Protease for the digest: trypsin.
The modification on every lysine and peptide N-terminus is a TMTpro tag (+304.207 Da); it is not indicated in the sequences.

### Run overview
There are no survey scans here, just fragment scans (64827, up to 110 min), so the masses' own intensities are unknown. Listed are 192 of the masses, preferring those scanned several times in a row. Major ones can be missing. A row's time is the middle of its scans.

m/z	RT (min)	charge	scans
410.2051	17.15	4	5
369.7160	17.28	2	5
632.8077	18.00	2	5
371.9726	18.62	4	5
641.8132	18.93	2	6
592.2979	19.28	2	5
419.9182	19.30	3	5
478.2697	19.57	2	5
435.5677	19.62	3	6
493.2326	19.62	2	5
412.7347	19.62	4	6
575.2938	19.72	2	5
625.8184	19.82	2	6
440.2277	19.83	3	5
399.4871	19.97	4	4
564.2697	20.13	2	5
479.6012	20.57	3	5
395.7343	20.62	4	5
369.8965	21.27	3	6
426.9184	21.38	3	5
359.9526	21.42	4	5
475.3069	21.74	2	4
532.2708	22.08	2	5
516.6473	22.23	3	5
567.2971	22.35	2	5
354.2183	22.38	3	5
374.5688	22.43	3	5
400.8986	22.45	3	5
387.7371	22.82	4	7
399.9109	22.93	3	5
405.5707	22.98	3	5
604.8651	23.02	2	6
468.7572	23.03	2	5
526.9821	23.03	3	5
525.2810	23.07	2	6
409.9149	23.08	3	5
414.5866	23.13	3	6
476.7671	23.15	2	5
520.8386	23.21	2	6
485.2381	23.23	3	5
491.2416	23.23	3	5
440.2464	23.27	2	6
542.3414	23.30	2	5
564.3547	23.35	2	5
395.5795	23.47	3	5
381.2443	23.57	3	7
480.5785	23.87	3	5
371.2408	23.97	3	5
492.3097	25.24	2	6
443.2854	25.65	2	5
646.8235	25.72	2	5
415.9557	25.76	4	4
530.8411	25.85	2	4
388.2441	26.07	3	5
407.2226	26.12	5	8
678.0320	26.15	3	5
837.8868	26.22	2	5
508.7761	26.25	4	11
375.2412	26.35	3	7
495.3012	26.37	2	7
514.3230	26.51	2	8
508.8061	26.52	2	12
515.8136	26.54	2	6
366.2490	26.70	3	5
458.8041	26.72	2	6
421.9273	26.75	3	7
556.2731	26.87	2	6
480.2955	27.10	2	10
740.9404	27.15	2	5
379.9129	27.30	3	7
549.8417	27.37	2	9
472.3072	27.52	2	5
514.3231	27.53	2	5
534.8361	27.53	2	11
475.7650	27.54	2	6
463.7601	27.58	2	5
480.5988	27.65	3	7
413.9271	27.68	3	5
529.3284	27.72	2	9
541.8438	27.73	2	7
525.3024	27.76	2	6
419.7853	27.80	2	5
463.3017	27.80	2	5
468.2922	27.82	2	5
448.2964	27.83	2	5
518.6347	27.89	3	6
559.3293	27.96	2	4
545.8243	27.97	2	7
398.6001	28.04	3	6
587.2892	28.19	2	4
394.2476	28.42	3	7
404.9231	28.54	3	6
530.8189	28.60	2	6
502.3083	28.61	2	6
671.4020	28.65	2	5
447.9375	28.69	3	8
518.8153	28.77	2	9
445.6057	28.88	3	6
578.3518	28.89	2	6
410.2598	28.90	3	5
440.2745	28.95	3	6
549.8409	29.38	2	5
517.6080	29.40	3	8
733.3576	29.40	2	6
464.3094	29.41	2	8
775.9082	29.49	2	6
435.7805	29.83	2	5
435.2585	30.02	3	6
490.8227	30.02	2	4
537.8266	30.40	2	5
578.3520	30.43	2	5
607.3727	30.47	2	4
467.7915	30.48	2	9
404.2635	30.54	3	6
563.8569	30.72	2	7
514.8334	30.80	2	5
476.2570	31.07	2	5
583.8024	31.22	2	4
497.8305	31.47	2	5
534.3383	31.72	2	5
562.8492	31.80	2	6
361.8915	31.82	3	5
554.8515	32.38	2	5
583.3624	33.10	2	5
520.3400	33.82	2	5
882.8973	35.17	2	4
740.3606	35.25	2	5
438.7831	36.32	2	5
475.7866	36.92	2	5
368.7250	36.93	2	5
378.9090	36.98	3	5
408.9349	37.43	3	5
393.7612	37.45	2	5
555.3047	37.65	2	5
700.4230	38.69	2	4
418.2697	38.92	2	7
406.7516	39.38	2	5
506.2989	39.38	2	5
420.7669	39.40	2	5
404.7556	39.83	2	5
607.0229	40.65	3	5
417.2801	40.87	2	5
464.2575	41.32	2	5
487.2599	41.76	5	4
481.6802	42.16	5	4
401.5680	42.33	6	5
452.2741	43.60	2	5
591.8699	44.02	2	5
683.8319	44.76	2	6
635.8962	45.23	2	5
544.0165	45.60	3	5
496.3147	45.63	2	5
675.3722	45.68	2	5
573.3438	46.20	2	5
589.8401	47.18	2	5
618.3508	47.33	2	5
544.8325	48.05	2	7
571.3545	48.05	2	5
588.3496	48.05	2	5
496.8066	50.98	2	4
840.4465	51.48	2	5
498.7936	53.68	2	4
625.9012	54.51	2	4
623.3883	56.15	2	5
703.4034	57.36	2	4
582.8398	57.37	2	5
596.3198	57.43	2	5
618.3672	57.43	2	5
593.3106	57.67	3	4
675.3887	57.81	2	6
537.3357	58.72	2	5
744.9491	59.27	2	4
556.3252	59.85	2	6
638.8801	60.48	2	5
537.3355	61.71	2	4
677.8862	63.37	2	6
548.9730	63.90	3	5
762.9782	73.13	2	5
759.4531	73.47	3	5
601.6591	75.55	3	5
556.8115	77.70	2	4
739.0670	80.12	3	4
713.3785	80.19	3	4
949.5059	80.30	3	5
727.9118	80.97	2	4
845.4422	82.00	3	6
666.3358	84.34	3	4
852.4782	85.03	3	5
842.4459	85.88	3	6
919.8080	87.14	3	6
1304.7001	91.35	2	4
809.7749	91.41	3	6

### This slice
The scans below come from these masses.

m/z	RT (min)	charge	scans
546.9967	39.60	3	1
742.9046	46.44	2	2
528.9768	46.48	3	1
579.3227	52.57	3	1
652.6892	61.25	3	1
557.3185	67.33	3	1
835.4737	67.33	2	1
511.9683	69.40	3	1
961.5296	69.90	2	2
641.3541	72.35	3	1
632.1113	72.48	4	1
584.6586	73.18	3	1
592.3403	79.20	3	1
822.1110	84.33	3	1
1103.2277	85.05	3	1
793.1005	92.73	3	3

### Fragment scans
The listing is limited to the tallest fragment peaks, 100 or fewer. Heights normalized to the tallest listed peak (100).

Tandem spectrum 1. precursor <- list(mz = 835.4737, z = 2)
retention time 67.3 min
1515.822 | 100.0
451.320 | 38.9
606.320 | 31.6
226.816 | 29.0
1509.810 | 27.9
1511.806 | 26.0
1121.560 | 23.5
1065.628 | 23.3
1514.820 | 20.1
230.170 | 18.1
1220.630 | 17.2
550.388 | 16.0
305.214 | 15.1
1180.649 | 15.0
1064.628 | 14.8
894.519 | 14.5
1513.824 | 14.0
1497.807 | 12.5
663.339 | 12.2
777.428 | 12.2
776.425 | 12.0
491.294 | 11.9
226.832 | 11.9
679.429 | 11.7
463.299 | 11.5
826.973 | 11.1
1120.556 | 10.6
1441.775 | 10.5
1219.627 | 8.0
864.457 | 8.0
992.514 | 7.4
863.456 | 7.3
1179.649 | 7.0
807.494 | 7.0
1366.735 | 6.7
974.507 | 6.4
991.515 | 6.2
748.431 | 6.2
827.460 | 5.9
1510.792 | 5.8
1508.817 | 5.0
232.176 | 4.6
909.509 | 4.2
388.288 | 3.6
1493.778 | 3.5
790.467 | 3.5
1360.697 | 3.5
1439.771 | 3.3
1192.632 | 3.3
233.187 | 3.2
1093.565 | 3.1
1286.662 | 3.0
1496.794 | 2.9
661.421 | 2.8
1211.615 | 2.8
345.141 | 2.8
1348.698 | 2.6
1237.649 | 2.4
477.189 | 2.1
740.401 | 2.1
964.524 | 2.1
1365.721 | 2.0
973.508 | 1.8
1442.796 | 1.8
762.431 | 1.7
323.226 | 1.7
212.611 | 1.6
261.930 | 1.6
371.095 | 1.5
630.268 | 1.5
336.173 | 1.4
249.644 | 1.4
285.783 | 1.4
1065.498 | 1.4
Fragment ions: {"whole tag": 305.21, "int(SQE)": 345.14, "y1": 451.32, "a1": 463.30, "b1": 491.29, "y2": 550.39, "b2": 606.32, "y3-H2O": 661.42, "b3": 663.34, "y3": 679.43, "a4": 748.43, "b4": 776.43, "b4 isotope": 777.43, "y4-NH3": 790.47, "y4": 807.49, "b5": 863.46, "b5 isotope": 864.46, "y5": 894.52, "b6-H2O": 973.51, "b6": 991.52, "b6 isotope": 992.51, "y7": 1064.63, "b7": 1120.56, "y8": 1179.65, "b8": 1219.63}
Peptide matches:
  WDGLSQEVK, probability 99%

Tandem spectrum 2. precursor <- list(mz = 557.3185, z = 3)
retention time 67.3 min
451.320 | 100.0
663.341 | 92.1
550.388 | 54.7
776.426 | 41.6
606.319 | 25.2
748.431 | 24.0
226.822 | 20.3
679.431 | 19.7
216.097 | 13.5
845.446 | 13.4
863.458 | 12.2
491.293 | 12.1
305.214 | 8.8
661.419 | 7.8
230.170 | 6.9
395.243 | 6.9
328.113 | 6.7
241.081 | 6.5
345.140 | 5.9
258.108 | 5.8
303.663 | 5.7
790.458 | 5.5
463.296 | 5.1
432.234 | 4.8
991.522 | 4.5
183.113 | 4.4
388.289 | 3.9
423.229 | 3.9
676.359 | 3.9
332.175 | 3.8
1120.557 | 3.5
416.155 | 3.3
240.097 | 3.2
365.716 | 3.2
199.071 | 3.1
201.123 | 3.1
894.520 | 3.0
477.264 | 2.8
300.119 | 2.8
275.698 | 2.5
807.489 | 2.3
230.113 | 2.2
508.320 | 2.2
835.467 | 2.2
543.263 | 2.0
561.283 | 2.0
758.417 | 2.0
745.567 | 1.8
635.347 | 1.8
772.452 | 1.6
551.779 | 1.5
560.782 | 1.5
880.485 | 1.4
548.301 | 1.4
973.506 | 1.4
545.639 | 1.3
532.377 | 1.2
Same neutral mass as scan 1, at another charge and at about the same time. Recurring here: scan 1's b5, b6, b7, y1, y2, y3, y4 and y5.
Fragment ions: {"int(LS-H2O)": 183.11, "int(LS)": 201.12, "int(SQ)": 216.10, "int(QE-CO)": 230.11, "int(QE-H2O)": 240.10, "int(QE)": 258.11, "y2 2+": 275.70, "whole tag": 305.21, "int(SQE)": 345.14, "y4-H2O 2+": 395.24, "y1": 451.32, "a1": 463.30, "b1": 491.29, "y2-H2O": 532.38, "y2": 550.39, "b2": 606.32, "a3": 635.35, "y3-H2O": 661.42, "b3": 663.34, "y3": 679.43, "a4": 748.43, "b4-H2O": 758.42, "b4": 776.43, "y4-NH3": 790.46, "y4": 807.49, "a5": 835.47, "b5-H2O": 845.45, "b5": 863.46, "y5": 894.52, "b6-H2O": 973.51, "b6": 991.52, "b7": 1120.56}
Peptide matches:
  WDGLSQEVK, probability 99%

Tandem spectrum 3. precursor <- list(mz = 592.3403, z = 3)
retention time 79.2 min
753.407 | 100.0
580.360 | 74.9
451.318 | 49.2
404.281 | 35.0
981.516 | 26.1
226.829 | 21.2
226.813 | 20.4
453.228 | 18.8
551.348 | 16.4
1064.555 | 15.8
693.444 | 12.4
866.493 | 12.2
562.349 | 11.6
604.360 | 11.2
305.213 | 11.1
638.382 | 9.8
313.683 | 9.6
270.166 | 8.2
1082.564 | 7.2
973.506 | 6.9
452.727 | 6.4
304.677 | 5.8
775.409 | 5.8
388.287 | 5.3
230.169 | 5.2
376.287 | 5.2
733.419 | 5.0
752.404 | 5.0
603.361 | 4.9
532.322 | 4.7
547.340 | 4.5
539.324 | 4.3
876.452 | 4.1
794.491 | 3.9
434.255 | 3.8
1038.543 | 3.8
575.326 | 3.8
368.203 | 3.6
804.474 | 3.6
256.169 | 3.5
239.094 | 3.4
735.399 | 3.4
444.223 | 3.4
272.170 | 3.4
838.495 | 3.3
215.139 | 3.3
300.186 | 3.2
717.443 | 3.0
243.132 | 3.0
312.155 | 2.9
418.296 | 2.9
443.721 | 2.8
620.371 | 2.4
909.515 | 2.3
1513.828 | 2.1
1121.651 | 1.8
Fragment ions: {"int(TL)": 215.14, "int(LE)": 243.13, "whole tag": 305.21, "a1": 376.29, "b1": 404.28, "y1": 451.32, "b2": 551.35, "y2-H2O": 562.35, "y2": 580.36, "b3-H2O": 620.37, "b3": 638.38, "y3": 693.44, "b4-H2O": 735.40, "b4": 753.41, "y4": 794.49, "a5": 838.50, "b5": 866.49, "y5": 909.52, "b6": 981.52, "b7-H2O": 1064.56, "b7": 1082.56}
Peptide matches:
  VFSDIDTLEK, probability 99%
Further peaks fit a co-eluting peptide: IADLSPTNEFIPR [z=3] - y2 272.17, y4 532.32, b3 604.36, b4 717.44, y6 775.41, b5 804.47, y7 876.45, y8 973.51

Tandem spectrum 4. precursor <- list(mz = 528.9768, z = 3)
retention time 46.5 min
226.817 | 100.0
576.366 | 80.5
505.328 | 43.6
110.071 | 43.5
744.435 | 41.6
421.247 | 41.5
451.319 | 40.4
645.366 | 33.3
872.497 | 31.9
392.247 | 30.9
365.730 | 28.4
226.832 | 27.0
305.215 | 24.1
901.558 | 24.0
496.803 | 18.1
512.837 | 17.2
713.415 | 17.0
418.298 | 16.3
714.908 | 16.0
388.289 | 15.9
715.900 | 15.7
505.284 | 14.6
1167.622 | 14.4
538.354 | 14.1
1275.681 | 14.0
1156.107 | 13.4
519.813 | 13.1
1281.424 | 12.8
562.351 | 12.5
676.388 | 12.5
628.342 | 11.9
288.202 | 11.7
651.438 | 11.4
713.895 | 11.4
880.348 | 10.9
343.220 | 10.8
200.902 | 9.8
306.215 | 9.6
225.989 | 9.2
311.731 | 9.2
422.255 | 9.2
Fragment ions: {"immonium H": 110.07, "y2": 288.20, "whole tag": 305.22, "b1": 418.30, "b5 2+": 421.25, "y8 2+": 505.28, "b2": 505.33, "b3": 576.37, "y5-NH3": 628.34, "y5": 645.37, "y6": 744.44, "y7": 872.50, "y10": 1167.62}
Peptide matches:
  LSAHQVQQTLR, probability 99%

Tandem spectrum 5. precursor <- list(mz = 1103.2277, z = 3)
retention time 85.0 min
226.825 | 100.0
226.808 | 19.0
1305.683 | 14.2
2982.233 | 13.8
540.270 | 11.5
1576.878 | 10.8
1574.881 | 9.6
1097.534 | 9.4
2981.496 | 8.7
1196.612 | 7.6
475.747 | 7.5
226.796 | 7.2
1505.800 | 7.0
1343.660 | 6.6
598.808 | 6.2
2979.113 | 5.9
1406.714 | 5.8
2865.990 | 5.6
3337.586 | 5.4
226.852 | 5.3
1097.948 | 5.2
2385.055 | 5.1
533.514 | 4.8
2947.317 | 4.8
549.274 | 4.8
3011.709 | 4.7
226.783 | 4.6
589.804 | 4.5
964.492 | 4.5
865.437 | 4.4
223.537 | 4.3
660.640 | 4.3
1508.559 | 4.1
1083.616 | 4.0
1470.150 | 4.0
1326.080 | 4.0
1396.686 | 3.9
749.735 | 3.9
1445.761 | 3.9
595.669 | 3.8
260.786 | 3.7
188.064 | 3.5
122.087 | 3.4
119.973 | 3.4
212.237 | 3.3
Fragment ions: {"y8": 865.44, "y9": 964.49, "b7": 1097.53, "b8": 1196.61, "y12": 1305.68, "b9": 1343.66, "y13": 1406.71, "y14": 1505.80}
Peptide matches:
  IYDNGTEVFSESGVVTPMLVNTTSSTVR, probability 90%

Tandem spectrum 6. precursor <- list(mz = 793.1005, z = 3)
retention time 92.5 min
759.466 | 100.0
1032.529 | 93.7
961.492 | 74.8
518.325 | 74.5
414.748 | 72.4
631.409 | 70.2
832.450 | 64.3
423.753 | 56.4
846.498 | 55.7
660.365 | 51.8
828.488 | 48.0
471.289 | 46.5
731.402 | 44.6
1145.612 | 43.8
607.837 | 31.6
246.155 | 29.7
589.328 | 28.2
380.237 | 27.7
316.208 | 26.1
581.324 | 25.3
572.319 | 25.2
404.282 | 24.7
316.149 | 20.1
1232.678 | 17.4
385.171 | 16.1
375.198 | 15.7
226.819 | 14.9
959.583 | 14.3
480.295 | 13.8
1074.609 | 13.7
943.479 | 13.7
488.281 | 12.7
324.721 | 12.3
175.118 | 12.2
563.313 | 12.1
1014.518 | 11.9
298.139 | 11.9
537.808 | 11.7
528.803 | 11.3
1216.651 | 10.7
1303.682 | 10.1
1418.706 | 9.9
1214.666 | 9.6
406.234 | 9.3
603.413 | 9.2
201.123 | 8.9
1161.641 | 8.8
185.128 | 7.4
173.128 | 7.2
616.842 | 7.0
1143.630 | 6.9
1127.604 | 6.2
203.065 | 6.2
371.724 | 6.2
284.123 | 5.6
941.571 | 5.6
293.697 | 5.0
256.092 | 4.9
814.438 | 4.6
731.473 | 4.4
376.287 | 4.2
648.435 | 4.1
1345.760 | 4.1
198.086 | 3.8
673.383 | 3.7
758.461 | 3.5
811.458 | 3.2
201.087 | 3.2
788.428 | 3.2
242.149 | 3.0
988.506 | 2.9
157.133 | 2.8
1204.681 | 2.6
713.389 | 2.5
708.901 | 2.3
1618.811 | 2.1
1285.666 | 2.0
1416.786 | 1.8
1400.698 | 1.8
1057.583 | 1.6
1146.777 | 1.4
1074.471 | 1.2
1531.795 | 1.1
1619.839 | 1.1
Fragment ions: {"int(AL-CO)": 157.13, "int(SL-CO)": 173.13, "y1": 175.12, "int(AL)": 185.13, "int(AE)": 201.09, "int(SL)": 201.12, "int(DS)": 203.07, "int(LQ)": 242.15, "y2": 246.16, "int(SLD-H2O)": 298.14, "int(SLD)": 316.15, "y3": 375.20, "a1": 376.29, "b1": 404.28, "y4": 488.28, "b2": 518.33, "y5": 589.33, "a3": 603.41, "b3": 631.41, "y6": 660.37, "y7-H2O": 713.39, "y7": 731.40, "a4": 731.47, "b4": 759.47, "y8-H2O": 814.44, "b5-H2O": 828.49, "y8": 832.45, "b5": 846.50, "b6-H2O": 941.57, "y9-H2O": 943.48, "b6": 959.58, "y9": 961.49, "y10-H2O": 1014.52, "y10": 1032.53, "b7-NH3": 1057.58, "b7": 1074.61, "y11-H2O": 1127.60, "b8-H2O": 1143.63, "y11": 1145.61, "b8": 1161.64, "a9": 1204.68, "b9-H2O": 1214.67, "y12": 1216.65, "b9": 1232.68, "y13-H2O": 1285.67, "y13": 1303.68, "b10": 1345.76, "y14-H2O": 1400.70, "b11": 1416.79, "y14": 1418.71, "y15": 1531.80, "y16": 1618.81}
Peptide matches:
  VNLQSLDSALAETAATIEAR, probability 99%

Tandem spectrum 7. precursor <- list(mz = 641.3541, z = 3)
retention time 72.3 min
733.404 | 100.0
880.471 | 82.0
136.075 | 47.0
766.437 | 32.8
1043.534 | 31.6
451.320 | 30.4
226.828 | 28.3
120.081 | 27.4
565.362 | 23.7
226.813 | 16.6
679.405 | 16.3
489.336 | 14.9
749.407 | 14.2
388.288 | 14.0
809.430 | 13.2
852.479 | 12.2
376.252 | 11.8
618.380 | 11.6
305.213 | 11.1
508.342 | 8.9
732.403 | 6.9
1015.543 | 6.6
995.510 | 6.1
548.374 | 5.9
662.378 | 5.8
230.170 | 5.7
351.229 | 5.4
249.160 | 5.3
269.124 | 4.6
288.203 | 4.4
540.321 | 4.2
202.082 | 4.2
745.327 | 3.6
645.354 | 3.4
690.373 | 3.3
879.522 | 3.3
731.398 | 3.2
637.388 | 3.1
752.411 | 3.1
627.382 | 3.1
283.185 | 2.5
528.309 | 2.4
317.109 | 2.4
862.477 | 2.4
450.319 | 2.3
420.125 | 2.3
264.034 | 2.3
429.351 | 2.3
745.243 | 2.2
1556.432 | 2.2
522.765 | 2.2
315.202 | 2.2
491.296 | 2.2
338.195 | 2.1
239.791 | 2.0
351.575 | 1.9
Fragment ions: {"immonium F": 120.08, "immonium Y": 136.08, "int(SN)": 202.08, "y2 2+": 283.19, "whole tag": 305.21, "b1": 376.25, "y1": 451.32, "b2": 489.34, "y2": 565.36, "b3": 618.38, "y3-NH3": 662.38, "y3": 679.41, "b4": 733.40, "y4-NH3": 749.41, "y4": 766.44, "a5": 852.48, "y5": 879.52, "b5": 880.47, "a6": 1015.54, "b6": 1043.53}
Peptide matches:
  AIEN(+0.98)FYISNNK, probability 99%

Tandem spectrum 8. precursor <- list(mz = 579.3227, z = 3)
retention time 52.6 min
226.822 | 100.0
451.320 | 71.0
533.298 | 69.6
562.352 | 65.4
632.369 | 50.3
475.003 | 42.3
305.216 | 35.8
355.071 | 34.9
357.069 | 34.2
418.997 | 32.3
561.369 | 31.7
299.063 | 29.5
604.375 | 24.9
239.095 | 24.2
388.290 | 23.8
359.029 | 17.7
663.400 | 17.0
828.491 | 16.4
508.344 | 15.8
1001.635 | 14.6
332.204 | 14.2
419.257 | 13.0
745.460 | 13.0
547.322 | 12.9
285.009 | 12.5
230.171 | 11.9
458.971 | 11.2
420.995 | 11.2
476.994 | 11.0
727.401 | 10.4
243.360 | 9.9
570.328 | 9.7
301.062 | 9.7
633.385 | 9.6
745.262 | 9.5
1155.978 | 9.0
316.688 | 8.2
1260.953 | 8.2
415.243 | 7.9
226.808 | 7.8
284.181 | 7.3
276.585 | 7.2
Fragment ions: {"whole tag": 305.22, "b1": 419.26, "y1": 451.32, "b2": 533.30, "y2-H2O": 562.35, "a3": 604.38, "b3": 632.37, "y3-CH4SO": 663.40, "y3": 727.40, "b4": 745.46, "b5-H2O": 828.49}
Peptide matches:
  NNVITYM(+15.99)EK, probability 99%

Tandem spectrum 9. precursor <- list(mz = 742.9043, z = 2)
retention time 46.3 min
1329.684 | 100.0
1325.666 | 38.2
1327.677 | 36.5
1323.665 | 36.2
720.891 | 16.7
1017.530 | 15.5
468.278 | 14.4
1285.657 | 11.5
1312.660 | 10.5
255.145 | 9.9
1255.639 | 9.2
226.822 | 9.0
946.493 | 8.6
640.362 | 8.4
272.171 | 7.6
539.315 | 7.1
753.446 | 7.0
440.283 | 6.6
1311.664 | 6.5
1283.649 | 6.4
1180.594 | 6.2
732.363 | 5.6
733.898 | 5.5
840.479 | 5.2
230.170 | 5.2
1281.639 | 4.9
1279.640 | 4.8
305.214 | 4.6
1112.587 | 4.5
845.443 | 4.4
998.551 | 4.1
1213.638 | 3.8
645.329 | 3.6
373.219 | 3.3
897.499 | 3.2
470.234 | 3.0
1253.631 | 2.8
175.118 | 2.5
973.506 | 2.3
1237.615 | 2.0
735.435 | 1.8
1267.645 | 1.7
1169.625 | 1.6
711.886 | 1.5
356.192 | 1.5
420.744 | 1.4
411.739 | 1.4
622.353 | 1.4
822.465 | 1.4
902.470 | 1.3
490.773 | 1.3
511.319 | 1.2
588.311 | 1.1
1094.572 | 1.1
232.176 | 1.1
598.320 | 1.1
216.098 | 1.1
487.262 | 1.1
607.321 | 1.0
Fragment ions: {"y1": 175.12, "y2-NH3": 255.15, "y2": 272.17, "whole tag": 305.21, "y3-NH3": 356.19, "y3": 373.22, "a1": 440.28, "b1": 468.28, "y4-NH3": 470.23, "y4": 487.26, "a2": 511.32, "b2": 539.32, "y5": 588.31, "b3-H2O": 622.35, "b3": 640.36, "y6": 645.33, "y7": 732.36, "prec-H2O 2+": 733.90, "b4-H2O": 735.44, "b4": 753.45, "b5-H2O": 822.47, "b5": 840.48, "y8": 845.44, "b6": 897.50, "y9": 946.49, "b7": 998.55, "y10": 1017.53, "b8-H2O": 1094.57, "b8": 1112.59, "b9": 1213.64}
Peptide matches:
  YATLSGTNTPR, probability 99%

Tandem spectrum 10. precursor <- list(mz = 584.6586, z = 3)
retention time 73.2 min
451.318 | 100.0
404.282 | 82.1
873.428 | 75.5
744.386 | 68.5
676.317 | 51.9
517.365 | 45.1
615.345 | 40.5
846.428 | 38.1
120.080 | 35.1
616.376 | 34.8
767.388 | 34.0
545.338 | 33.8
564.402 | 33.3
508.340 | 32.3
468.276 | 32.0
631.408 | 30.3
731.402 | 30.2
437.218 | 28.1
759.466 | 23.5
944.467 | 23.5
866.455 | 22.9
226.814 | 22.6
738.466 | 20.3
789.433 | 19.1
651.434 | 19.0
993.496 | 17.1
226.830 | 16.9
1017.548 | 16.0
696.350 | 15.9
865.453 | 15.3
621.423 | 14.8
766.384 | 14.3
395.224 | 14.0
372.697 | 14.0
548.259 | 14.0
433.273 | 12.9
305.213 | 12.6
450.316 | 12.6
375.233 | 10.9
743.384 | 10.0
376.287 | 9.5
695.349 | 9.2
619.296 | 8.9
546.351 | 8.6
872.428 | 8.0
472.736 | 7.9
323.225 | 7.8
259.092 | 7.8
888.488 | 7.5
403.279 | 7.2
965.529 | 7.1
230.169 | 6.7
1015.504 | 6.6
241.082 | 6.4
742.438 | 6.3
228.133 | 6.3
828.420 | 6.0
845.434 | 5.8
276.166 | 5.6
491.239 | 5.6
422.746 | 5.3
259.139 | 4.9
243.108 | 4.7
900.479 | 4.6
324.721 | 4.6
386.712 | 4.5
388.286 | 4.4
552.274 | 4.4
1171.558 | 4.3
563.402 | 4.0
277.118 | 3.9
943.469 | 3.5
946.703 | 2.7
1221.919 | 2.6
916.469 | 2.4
Fragment ions: {"immonium F": 120.08, "y2-NH3": 259.14, "y2": 276.17, "whole tag": 305.21, "y3": 375.23, "a1": 376.29, "b1": 404.28, "b2": 517.37, "y5": 545.34, "y10-H2O 2+": 552.27, "y6": 616.38, "b3": 631.41, "y7": 731.40, "b4-NH3": 742.44, "b4": 759.47, "y8-H2O": 828.42, "y8": 846.43, "y9": 993.50}
Peptide matches:
  VLNQFDDAGIVTR, probability 99%

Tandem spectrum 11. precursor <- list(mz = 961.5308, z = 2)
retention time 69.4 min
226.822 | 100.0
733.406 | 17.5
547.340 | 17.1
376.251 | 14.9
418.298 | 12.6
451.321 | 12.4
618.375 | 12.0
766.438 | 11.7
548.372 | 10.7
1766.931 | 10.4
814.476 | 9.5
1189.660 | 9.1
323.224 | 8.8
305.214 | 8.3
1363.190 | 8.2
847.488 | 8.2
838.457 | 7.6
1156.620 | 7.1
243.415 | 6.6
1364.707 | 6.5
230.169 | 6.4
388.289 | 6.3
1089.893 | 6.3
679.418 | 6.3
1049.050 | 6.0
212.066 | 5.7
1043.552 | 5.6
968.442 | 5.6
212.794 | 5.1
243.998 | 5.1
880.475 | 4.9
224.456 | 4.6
The same neutral mass as scan 7, at another charge, but 3 min earlier. Shared peaks include that scan's b1, b3, b4, b5, b6, y1 and y4.
Fragment ions: {"whole tag": 305.21, "b1": 376.25, "y1": 451.32, "b3": 618.38, "b4": 733.41, "y4": 766.44, "b5": 880.48, "b6": 1043.55, "b7": 1156.62, "y7": 1189.66}
Peptide matches:
  AIEN(+0.98)FYISNNK, probability 99%

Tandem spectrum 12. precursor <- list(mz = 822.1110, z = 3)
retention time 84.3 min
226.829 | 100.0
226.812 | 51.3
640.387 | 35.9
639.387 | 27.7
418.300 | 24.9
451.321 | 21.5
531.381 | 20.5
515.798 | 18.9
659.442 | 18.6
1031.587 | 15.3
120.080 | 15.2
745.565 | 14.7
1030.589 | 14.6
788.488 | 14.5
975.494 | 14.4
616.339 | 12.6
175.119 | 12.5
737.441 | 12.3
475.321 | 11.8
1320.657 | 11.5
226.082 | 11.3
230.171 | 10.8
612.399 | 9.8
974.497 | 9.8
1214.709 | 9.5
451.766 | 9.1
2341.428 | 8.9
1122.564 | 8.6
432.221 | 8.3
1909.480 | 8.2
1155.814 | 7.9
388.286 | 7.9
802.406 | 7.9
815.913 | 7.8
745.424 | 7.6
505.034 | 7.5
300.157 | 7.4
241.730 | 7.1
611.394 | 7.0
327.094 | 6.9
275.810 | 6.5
Fragment ions: {"immonium F": 120.08, "y1": 175.12, "int(DAL)": 300.16, "b1": 418.30, "y4": 432.22, "b2": 531.38, "y6": 616.34, "b3": 659.44, "b4": 788.49, "y8": 802.41, "y10": 974.50, "y10 isotope": 975.49, "b6": 1030.59, "b6 isotope": 1031.59, "b8": 1214.71, "y13": 1320.66}
Peptide matches:
  LLQENQIAQFTAADALAADR picked at isotope +1, probability 99%

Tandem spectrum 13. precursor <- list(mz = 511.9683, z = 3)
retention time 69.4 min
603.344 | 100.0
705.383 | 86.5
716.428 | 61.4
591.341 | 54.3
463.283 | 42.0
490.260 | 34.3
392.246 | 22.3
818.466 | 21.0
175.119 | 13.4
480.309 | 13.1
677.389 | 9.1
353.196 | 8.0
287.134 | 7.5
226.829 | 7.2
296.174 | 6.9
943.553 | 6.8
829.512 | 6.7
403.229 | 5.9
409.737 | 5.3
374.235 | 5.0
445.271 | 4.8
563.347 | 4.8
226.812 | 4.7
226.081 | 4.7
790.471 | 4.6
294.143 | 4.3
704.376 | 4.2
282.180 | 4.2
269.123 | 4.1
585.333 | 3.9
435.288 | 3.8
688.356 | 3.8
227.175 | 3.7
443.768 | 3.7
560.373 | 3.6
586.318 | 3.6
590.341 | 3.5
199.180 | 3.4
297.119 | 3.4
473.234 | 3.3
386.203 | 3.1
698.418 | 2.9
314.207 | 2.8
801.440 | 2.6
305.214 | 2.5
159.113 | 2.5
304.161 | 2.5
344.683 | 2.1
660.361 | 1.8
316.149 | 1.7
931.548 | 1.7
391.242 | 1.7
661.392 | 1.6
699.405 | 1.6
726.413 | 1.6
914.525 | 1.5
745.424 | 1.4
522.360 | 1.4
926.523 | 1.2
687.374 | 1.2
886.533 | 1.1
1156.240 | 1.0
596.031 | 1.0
Fragment ions: {"y1": 175.12, "int(LI-CO)": 199.18, "int(LI)": 227.18, "y2-NH3": 287.13, "y2": 304.16, "whole tag": 305.21, "int(ILS)": 314.21, "int(SVE)": 316.15, "y3-NH3": 386.20, "b1": 392.25, "y3": 403.23, "a2": 435.29, "b2-H2O": 445.27, "b2": 463.28, "y4-NH3": 473.23, "y4": 490.26, "a3": 563.35, "y5-H2O": 585.33, "y5-NH3": 586.32, "b3": 591.34, "y5": 603.34, "a4": 677.39, "b4-H2O": 687.37, "b4-NH3": 688.36, "y6-H2O": 698.42, "y6-NH3": 699.41, "b4": 705.38, "y6": 716.43, "a5": 790.47, "b5-NH3": 801.44, "b5": 818.47, "y7": 829.51, "b6-NH3": 914.53, "y8-NH3": 926.52, "b6": 931.55, "y8": 943.55}
Peptide matches:
  SAQNLILSVER, probability 99%

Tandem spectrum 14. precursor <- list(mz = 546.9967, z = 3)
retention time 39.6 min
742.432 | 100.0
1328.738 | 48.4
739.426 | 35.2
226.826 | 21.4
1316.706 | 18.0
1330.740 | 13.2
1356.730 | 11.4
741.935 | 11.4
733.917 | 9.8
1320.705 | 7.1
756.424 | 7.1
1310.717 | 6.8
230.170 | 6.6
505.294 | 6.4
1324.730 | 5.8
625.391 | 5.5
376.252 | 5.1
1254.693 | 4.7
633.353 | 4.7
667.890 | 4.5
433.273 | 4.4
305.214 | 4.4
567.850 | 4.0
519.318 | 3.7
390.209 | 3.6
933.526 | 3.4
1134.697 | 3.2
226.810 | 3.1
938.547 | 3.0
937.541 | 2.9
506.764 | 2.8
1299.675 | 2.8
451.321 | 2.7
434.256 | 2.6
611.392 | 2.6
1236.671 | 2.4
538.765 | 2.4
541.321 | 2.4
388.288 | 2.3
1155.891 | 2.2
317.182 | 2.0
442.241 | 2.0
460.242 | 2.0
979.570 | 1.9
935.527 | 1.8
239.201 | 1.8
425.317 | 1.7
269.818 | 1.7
Fragment ions: {"whole tag": 305.21, "b1": 376.25, "y3": 390.21, "b2": 505.29, "prec-NH3 3+": 541.32, "y7 2+": 567.85, "b6 2+": 625.39, "b3": 633.35, "y7": 1134.70}
Peptide matches:
  AEQALKQSR, probability 90%

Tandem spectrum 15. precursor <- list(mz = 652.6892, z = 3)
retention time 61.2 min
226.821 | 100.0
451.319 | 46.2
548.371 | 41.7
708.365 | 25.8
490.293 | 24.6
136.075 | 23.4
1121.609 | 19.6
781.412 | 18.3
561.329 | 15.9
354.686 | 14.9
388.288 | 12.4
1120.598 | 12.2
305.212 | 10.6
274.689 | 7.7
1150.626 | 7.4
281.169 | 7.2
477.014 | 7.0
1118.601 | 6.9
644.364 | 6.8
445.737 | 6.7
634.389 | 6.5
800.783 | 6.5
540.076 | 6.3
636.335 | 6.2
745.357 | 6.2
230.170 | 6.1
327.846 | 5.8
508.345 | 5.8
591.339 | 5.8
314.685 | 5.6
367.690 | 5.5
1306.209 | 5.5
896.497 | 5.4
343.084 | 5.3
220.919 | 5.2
Fragment ions: {"y2 2+": 274.69, "whole tag": 305.21, "y5-H2O 2+": 445.74, "y1": 451.32, "y2": 548.37, "b3": 561.33, "b4-CH4SO": 644.36, "b4": 708.37}
Peptide matches:
  AQGM(+15.99)INLMDNPK, probability 90%

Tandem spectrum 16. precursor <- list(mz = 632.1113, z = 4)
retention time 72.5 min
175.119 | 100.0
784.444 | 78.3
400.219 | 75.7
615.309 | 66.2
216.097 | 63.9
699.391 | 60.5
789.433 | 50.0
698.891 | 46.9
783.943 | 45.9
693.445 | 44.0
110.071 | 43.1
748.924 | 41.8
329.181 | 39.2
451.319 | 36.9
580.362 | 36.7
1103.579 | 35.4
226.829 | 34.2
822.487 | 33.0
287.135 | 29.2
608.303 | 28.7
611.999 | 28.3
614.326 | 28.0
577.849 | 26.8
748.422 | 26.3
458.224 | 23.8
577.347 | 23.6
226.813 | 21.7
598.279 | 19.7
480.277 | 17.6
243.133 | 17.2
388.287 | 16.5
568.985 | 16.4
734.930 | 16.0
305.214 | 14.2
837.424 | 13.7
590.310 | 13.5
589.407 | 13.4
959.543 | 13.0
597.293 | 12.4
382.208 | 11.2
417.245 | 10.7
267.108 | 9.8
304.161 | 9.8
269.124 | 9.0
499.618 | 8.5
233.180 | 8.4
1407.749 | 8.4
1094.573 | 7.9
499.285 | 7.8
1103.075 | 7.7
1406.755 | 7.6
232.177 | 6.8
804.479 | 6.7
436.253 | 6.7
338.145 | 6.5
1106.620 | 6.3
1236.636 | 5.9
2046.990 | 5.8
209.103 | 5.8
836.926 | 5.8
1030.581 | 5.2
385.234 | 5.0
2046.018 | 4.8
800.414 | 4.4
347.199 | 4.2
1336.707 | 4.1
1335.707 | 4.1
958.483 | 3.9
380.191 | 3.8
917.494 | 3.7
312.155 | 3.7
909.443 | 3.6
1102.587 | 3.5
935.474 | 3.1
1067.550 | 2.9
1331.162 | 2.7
Fragment ions: {"immonium H": 110.07, "whole tag": 305.21, "int(AHE)": 338.15, "int(HEL)": 380.19, "b1": 436.25, "y1": 451.32, "y5 2+": 480.28, "b5 2+": 577.35, "b5 2+ isotope": 577.85, "y2": 580.36, "b3": 608.30, "y3": 693.45, "b7 2+": 698.89, "b7 2+ isotope": 699.39, "b8 2+": 748.42, "b8 2+ isotope": 748.92, "b9 2+": 783.94, "b9 2+ isotope": 784.44, "y4-H2O": 804.48, "y4": 822.49, "y5": 959.54, "y6": 1030.58}
Peptide matches:
  MGDIKENVAHELEK, probability 99%

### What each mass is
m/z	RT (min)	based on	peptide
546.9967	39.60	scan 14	AEQALKQSR
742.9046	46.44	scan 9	YATLSGTNTPR
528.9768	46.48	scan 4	LSAHQVQQTLR
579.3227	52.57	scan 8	NNVITYM(+15.99)EK
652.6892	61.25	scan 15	AQGM(+15.99)INLMDNPK
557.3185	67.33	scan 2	WDGLSQEVK
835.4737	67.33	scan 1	WDGLSQEVK
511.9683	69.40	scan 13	SAQNLILSVER
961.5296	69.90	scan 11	AIEN(+0.98)FYISNNK
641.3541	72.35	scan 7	AIEN(+0.98)FYISNNK
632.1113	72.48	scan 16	MGDIKENVAHELEK
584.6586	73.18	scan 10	VLNQFDDAGIVTR
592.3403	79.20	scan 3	VFSDIDTLEK
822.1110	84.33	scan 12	LLQENQIAQFTAADALAADR picked at isotope +1
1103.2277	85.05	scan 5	IYDNGTEVFSESGVVTPMLVNTTSSTVR
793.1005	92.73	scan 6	VNLQSLDSALAETAATIEAR